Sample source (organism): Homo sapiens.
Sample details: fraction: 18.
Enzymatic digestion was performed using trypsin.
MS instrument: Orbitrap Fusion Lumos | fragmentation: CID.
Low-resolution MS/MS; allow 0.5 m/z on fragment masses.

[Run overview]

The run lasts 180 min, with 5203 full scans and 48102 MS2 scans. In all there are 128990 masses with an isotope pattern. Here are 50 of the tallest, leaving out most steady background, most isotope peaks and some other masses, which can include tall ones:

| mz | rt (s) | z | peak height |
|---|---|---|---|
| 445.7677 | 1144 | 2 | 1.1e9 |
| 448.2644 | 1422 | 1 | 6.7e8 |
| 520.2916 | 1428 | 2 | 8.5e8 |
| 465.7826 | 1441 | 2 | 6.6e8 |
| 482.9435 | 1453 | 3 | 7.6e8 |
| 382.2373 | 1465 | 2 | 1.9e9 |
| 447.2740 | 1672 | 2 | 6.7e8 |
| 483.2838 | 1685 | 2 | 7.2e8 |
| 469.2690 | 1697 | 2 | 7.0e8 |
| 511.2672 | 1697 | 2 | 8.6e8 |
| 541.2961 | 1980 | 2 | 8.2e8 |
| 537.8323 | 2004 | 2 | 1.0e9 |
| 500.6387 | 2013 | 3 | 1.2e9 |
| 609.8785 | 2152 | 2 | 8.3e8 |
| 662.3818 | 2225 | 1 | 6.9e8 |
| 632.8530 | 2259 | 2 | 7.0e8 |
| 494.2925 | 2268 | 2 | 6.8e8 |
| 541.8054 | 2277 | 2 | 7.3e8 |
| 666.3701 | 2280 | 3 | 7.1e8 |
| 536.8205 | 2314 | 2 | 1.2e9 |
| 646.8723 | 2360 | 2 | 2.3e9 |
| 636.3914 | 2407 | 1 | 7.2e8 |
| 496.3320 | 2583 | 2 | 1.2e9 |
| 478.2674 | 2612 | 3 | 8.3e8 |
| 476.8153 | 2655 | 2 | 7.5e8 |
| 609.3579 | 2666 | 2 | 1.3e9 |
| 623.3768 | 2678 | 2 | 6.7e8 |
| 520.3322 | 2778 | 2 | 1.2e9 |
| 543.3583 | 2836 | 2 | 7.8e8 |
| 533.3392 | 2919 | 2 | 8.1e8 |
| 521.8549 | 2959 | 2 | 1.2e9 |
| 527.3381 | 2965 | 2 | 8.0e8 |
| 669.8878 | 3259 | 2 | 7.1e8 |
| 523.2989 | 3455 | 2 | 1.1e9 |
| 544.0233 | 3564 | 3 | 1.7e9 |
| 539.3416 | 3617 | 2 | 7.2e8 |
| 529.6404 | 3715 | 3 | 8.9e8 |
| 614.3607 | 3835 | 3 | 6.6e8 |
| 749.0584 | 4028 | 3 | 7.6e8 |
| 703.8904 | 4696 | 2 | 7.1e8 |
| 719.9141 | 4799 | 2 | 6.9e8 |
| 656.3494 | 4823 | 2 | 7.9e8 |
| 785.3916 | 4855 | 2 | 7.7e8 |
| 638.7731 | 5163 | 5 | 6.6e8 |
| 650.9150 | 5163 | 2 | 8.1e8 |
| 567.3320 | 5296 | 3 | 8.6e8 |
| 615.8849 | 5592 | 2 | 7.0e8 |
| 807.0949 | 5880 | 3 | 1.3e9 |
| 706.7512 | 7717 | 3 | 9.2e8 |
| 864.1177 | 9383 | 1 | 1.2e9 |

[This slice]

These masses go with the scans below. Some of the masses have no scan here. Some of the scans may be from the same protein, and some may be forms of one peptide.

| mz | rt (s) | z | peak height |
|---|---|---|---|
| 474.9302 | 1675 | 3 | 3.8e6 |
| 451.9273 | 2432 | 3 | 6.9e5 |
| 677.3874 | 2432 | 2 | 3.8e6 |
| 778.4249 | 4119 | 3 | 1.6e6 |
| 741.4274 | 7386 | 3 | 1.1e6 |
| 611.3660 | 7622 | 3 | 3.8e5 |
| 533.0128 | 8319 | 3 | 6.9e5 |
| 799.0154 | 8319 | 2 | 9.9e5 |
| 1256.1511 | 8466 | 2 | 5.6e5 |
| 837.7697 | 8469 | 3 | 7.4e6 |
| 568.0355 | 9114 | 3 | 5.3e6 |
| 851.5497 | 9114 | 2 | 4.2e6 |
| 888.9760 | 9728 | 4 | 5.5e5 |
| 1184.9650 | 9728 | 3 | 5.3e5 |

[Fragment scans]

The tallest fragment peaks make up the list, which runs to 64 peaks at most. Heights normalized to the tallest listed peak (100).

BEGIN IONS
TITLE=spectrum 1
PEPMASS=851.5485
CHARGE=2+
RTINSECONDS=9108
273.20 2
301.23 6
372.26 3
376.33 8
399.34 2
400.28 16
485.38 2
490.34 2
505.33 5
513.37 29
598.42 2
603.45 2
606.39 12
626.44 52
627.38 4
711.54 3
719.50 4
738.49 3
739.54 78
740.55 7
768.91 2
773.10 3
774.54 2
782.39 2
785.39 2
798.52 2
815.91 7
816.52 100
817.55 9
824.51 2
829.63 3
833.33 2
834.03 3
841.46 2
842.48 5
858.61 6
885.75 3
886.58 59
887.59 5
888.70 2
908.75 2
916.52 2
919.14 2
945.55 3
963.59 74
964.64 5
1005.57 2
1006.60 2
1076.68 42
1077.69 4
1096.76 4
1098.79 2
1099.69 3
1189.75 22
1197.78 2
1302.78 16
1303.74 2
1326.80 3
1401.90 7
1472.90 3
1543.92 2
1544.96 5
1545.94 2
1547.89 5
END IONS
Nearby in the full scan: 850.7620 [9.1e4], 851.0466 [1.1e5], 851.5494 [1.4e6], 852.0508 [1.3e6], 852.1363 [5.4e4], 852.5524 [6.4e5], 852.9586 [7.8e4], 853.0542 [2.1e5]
Top hit: [TMT6plex]-AVLLLFPITEK[TMT6plex]
Probability: 0.99
Assignments: 273.20 [a1]; 301.23 [b1]; 372.26 [a2]; 376.33 [y1]; 400.28 [b2]; 485.38 [a3]; 505.33 [y2]; 513.37 [b3]; 598.42 [a4]; 606.39 [y3]; 626.44 [b4]; 627.38 [b4 13C]; 711.54 [a5]; 719.50 [y4]; 739.54 [b5]; 740.55 [b5 13C]; 798.52 [y5-H2O]; 816.52 [y5]; 817.55 [y5 13C]; 842.48 [p-H2O++]; 858.61 [a6]; 886.58 [b6]; 887.59 [b6 13C]; 945.55 [y6-H2O]; 963.59 [y6]; 964.64 [y6 13C]; 1076.68 [y7]; 1077.69 [y7 13C]; 1096.76 [b8]; 1189.75 [y8]; 1197.78 [b9]; 1302.78 [y9]; 1303.74 [y9 13C]; 1326.80 [b10]; 1401.90 [y10]

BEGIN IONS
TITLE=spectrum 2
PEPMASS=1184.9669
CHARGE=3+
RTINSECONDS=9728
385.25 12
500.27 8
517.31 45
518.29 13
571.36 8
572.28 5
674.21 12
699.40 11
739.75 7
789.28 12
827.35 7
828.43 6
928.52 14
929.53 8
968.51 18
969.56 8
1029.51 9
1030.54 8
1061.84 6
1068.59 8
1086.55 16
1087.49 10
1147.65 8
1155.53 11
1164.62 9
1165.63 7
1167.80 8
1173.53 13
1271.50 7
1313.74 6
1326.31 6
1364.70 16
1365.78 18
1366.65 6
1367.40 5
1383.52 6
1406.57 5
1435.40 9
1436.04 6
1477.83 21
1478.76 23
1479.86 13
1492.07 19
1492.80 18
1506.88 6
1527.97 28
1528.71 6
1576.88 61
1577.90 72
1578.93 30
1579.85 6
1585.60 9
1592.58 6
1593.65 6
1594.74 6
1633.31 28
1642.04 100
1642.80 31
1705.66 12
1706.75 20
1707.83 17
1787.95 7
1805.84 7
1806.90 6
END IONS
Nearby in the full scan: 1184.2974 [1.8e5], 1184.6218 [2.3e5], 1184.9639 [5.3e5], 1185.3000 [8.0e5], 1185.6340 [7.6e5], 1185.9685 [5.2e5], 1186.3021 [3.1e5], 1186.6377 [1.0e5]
Top hit: [TMT6plex]-TSVPPQEPVSIIVPIIYDMASGTTQQADIPR
Probability: 0.99
Assignments: 385.25 [y3]; 500.27 [y4]; 517.31 [b3]; 518.29 [b3 13C]; 571.36 [y5]; 699.40 [y6]; 928.52 [y8]; 929.53 [y8 13C]; 968.51 [b7]; 969.56 [b7 13C]; 1029.51 [y9]; 1068.59 [y10-H2O]; 1086.55 [y10]; 1087.49 [y10 13C]; 1147.65 [b9-NH3]; 1155.53 [y11-H2O or b19++]; 1164.62 [b9]; 1165.63 [b9 13C]; 1173.53 [y11]; 1364.70 [b11]; 1365.78 [b11 13C]; 1477.83 [b12]; 1478.76 [b12 13C]; 1492.07 [b26++]; 1576.88 [b13]; 1577.90 [b13 13C]

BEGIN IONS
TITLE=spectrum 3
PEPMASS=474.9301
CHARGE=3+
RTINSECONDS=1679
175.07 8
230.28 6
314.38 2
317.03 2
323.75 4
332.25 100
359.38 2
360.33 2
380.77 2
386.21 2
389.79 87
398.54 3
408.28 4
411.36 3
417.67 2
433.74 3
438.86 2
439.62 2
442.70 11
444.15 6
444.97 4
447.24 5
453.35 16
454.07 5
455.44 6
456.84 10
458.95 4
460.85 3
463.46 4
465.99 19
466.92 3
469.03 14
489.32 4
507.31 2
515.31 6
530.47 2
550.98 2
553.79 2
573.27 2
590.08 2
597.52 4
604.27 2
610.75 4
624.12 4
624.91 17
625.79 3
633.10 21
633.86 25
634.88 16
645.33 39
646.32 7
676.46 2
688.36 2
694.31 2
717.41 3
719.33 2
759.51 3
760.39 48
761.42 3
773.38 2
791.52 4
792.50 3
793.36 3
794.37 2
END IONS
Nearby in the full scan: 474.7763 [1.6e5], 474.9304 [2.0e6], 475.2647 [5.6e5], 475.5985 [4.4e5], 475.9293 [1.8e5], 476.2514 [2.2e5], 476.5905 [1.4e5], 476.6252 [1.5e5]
Top hit: [TMT6plex]-SVNDDMK[TMT6plex]R
Probability: 0.99
Assignments: 175.07 [y1]; 332.25 [y3++]; 389.79 [y4++]; 447.24 [y5++]; 469.03 [p-H2O+++]; 553.79 [y7++]; 624.91 [b7++]; 645.33 [b4]; 646.32 [b4 13C]; 760.39 [b5]; 761.42 [b5 13C]

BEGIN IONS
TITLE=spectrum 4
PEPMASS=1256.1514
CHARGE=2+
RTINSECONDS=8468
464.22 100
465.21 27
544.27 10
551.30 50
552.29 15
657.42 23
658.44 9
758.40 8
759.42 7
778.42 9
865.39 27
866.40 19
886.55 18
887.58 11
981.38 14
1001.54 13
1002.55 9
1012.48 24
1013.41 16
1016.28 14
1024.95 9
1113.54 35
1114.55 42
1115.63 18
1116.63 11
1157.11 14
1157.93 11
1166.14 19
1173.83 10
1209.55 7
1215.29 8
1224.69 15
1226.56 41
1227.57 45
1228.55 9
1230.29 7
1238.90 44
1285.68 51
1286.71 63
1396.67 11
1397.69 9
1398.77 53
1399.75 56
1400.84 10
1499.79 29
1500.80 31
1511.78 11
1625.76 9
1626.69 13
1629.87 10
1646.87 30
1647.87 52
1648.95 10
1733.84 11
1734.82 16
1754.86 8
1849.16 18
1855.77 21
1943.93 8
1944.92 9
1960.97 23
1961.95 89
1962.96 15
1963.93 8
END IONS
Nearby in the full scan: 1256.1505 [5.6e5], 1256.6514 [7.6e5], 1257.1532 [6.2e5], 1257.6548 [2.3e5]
Top hit: [TMT6plex]-SNLLTQDNGILTFSNLSPGQY
Probability: 0.99
Assignments: 464.22 [y4]; 465.21 [y4 13C]; 544.27 [b3]; 551.30 [y5]; 552.29 [y5 13C]; 657.42 [b4]; 658.44 [b4 13C]; 758.40 [b5]; 778.42 [y7]; 865.39 [y8]; 886.55 [b6]; 887.58 [b6 13C]; 1001.54 [b7]; 1002.55 [b7 13C]; 1012.48 [y9]; 1013.41 [y9 13C]; 1113.54 [y10]; 1115.63 [b8]; 1116.63 [b8 13C]; 1209.55 [y11-NH3]; 1226.56 [y11]; 1285.68 [b10]; 1396.67 [y13]; 1397.69 [y13 13C]; 1398.77 [b11]; 1399.75 [b11 13C]; 1499.79 [b12]; 1500.80 [b12 13C]; 1625.76 [y15]; 1629.87 [b13-NH3]; 1646.87 [b13]; 1733.84 [b14]; 1943.93 [b16-NH3]; 1944.92 [b16-NH3 13C]; 1960.97 [b16]

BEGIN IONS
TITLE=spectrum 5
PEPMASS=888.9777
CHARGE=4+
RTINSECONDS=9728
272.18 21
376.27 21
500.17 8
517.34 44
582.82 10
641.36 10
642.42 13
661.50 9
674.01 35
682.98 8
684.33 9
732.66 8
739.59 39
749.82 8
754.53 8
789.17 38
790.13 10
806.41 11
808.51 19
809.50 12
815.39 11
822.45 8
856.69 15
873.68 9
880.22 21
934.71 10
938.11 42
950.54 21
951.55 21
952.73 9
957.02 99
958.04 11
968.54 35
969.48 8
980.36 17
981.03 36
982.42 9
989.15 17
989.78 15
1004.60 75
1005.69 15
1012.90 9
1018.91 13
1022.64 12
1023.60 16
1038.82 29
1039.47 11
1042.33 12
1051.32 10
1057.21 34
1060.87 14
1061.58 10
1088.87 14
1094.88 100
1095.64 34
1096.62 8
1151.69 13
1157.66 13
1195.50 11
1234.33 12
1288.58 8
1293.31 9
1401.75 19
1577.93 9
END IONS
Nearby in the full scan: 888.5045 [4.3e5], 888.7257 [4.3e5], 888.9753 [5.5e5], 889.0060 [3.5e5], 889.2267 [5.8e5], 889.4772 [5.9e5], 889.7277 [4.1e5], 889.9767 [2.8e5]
The same neutral mass as scan 2, in a different charge state and at about the same time. Shared peaks include that scan's b3, b7 and y4.
Top hit: [TMT6plex]-TSVPPQEPVSIIVPIIYDMASGTTQQADIPR
Probability: 0.90
Assignments: 272.18 [y2]; 500.17 [y4]; 517.34 [b3]; 682.98 [b11++]; 739.59 [b12++]; 789.17 [b13++]; 822.45 [b6-NH3]; 950.54 [b16++ or b7-H2O]; 951.55 [b7-NH3]; 952.73 [b7-NH3 13C]; 968.54 [b7]; 969.48 [b7 13C]; 989.15 [y18++]; 1038.82 [y19++]; 1094.88 [y20++]; 1151.69 [y21++]; 1195.50 [y22++]; 1234.33 [b21++]; 1293.31 [y24++]

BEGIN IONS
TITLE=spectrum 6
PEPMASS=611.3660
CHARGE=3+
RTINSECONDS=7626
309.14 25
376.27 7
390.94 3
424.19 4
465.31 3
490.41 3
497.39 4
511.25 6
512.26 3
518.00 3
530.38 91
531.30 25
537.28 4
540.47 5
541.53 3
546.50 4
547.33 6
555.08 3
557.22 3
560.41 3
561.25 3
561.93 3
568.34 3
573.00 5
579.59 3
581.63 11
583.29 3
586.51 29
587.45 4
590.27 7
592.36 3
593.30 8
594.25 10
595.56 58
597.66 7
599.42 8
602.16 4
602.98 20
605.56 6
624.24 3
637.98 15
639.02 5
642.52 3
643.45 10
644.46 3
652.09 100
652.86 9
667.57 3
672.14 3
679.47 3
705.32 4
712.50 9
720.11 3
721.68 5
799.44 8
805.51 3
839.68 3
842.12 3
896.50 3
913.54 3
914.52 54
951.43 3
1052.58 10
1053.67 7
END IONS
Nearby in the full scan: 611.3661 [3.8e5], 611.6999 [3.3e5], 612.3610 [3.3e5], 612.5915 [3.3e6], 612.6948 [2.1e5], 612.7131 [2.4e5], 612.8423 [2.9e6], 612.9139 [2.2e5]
Top hit: [TMT6plex]-SIFQVFTHLPGK[TMT6plex]
Probability: 0.98
Assignments: 376.27 [y1]; 530.38 [y3]; 531.30 [y3 13C]; 586.51 [b8-H2O++]; 595.56 [b8++]; 643.45 [y4]; 644.46 [y4 13C]; 652.09 [b9++]; 705.32 [b4]; 951.43 [b6]; 1052.58 [b7]; 1053.67 [b7 13C]

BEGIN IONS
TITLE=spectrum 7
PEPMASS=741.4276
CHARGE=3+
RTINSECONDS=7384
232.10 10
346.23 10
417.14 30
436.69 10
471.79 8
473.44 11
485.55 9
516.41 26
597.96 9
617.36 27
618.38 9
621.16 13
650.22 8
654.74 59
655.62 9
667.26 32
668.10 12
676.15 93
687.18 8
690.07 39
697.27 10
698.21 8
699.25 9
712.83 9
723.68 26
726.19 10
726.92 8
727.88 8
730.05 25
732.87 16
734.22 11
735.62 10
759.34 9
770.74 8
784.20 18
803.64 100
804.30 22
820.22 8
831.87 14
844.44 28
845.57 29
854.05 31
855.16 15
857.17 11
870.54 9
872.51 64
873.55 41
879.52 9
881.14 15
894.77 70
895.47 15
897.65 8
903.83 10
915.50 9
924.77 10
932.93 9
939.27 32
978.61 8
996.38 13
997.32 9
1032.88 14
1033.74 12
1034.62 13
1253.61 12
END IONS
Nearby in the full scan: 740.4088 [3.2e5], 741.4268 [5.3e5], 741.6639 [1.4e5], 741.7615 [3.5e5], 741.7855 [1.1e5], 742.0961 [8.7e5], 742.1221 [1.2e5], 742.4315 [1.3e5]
Top hit: [TMT6plex]-LVTTDLPPQLANLTVANGR
Probability: 0.99
Assignments: 232.10 [y2]; 346.23 [y3]; 417.14 [y4]; 516.41 [y5]; 597.96 [b9++]; 617.36 [y6]; 618.38 [y6 13C]; 654.74 [b10++]; 676.15 [y13++]; 690.07 [b11++]; 732.87 [y14++]; 735.62 [p-H2O+++]; 759.34 [b5]; 803.64 [b13++]; 844.44 [y8]; 854.05 [b14++]; 872.51 [b6]; 873.55 [b6 13C]; 894.77 [b15-H2O++]; 903.83 [b15++]; 915.50 [y9]; 939.27 [b16++]; 996.38 [b17++]; 1253.61 [y12]

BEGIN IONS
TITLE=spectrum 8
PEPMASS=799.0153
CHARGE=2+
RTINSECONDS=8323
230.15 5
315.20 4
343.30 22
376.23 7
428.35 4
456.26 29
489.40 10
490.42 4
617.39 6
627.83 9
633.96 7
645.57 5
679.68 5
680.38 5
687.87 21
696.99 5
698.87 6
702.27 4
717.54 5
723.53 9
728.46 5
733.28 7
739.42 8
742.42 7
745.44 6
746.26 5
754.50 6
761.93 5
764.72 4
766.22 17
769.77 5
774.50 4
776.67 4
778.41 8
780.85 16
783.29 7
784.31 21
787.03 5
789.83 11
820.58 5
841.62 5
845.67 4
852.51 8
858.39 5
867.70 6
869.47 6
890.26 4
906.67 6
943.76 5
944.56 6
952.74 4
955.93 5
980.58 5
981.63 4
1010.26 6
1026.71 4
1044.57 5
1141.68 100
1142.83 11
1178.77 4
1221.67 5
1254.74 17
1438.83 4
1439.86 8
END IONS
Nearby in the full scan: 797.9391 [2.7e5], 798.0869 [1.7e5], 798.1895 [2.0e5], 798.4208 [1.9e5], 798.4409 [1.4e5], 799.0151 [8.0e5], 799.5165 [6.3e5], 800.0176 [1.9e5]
Top hit: [TMT6plex]-IIPWIQQLK[TMT6plex]
Probability: 0.99
Assignments: 315.20 [a1]; 343.30 [b1]; 376.23 [y1]; 428.35 [a2]; 456.26 [b2]; 489.40 [y2]; 490.42 [y2 13C]; 617.39 [y3]; 627.83 [y8++]; 728.46 [y4-NH3]; 739.42 [b4]; 745.44 [y4]; 789.83 [p-H2O++]; 852.51 [b5]; 980.58 [b6]; 981.63 [b6 13C]; 1044.57 [y6]; 1141.68 [y7]; 1142.83 [y7 13C]; 1221.67 [b8]; 1254.74 [y8]

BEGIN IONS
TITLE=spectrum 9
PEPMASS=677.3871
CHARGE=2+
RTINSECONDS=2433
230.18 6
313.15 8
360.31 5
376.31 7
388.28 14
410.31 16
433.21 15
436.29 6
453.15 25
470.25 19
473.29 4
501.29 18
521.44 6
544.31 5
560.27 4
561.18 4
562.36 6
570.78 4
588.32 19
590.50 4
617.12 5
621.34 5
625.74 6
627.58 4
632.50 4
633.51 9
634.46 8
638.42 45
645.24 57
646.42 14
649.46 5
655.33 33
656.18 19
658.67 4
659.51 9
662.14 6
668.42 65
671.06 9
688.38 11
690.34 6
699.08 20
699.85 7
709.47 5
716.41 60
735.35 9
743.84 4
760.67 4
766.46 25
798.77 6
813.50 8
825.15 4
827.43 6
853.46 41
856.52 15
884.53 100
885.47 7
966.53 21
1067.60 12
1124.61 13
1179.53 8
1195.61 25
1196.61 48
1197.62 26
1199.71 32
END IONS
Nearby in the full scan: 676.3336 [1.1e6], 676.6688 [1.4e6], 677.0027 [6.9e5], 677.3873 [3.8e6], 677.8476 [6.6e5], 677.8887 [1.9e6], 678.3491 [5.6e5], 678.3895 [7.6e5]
Top hit: [TMT6plex]-GTLSGAPAPPTR
Probability: 0.99
Assignments: 360.31 [a2]; 388.28 [b2]; 453.15 [y4-NH3]; 470.25 [y4]; 473.29 [a3]; 501.29 [b3]; 560.27 [a4]; 588.32 [b4]; 621.34 [y6-NH3]; 638.42 [y6]; 645.24 [b5]; 646.42 [b5 13C]; 668.42 [p-H2O++]; 688.38 [a6]; 709.47 [y7]; 716.41 [b6]; 766.46 [y8]; 813.50 [b7]; 853.46 [y9]; 856.52 [a8]; 884.53 [b8]; 885.47 [b8 13C]; 966.53 [y10]; 1067.60 [y11]; 1179.53 [b11]

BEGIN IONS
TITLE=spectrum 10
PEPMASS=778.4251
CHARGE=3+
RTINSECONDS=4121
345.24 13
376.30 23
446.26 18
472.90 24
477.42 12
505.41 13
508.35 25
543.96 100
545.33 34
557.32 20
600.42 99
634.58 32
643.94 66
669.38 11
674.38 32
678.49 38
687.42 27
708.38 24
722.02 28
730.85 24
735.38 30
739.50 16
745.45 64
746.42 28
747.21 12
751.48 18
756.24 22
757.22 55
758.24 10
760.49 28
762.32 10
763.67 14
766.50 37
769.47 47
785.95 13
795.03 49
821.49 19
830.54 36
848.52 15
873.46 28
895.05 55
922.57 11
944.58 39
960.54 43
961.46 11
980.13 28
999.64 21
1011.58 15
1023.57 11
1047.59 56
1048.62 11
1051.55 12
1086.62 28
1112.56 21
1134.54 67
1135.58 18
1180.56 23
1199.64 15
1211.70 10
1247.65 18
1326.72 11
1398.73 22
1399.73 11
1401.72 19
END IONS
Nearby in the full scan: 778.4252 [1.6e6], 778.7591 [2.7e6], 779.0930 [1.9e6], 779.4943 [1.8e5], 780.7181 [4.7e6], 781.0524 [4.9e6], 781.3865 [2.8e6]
Top hit: [TMT6plex]-RLQTSEAALSSSQAEVASLR
Probability: 0.99
Assignments: 446.26 [y4]; 472.90 [b6++]; 508.35 [b7++]; 543.96 [b8++]; 545.33 [y5]; 600.42 [b9++]; 643.94 [b10++]; 674.38 [y6]; 678.49 [b11-H2O++]; 687.42 [b11++]; 722.02 [b12-H2O++]; 730.85 [b12++]; 745.45 [y7]; 746.42 [y7 13C]; 785.95 [b13-H2O++]; 795.03 [b13++]; 821.49 [b14-H2O++]; 830.54 [b14++]; 873.46 [y8]; 895.05 [b15++]; 944.58 [b6 or b16++]; 960.54 [y9]; 961.46 [y9 13C]; 980.13 [b17++]; 1023.57 [b18++]; 1047.59 [y10]; 1048.62 [y10 13C]; 1086.62 [b8]; 1134.54 [y11]; 1135.58 [y11 13C]; 1199.64 [b9]; 1247.65 [y12]

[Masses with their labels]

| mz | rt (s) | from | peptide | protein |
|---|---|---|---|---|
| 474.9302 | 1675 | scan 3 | [TMT6plex]-SVNDDMK[TMT6plex]R | MED14 |
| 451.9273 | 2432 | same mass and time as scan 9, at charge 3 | [TMT6plex]-GTLSGAPAPPTR | KIFC1 |
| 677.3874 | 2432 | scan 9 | [TMT6plex]-GTLSGAPAPPTR | KIFC1 |
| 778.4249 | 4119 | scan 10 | [TMT6plex]-RLQTSEAALSSSQAEVASLR | KIFC1 |
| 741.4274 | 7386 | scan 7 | [TMT6plex]-LVTTDLPPQLANLTVANGR | MED14 |
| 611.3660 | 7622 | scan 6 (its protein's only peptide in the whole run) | [TMT6plex]-SIFQVFTHLPGK[TMT6plex] | EXOC6 (rests on one peptide) |
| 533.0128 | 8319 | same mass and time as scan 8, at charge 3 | [TMT6plex]-IIPWIQQLK[TMT6plex] | MED14 |
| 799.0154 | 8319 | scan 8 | [TMT6plex]-IIPWIQQLK[TMT6plex] | MED14 |
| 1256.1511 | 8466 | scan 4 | [TMT6plex]-SNLLTQDNGILTFSNLSPGQY | NOMO1 (or a close relative) |
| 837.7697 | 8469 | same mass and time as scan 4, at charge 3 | [TMT6plex]-SNLLTQDNGILTFSNLSPGQY | NOMO1 (or a close relative) |
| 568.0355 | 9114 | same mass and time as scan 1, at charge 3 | [TMT6plex]-AVLLLFPITEK[TMT6plex] | UCHL3 |
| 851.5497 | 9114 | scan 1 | [TMT6plex]-AVLLLFPITEK[TMT6plex] | UCHL3 |
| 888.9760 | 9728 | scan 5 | [TMT6plex]-TSVPPQEPVSIIVPIIYDMASGTTQQADIPR | MED14 |
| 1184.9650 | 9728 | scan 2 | [TMT6plex]-TSVPPQEPVSIIVPIIYDMASGTTQQADIPR | MED14 |

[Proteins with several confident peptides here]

- Scans 2, 3, 5, 7 and 8: 4 peptides of Mediator of RNA polymerase II transcription subunit 14 (MED14, O60244). These scans cover residues 203-221, 481-497 and 1373-1403 of its 1454 residues.
- Scans 9 and 10: 2 peptides of Kinesin-like protein KIFC1 (KIFC1, Q9BW19). These scans cover residues 254-273 and 358-369 of its 673 residues.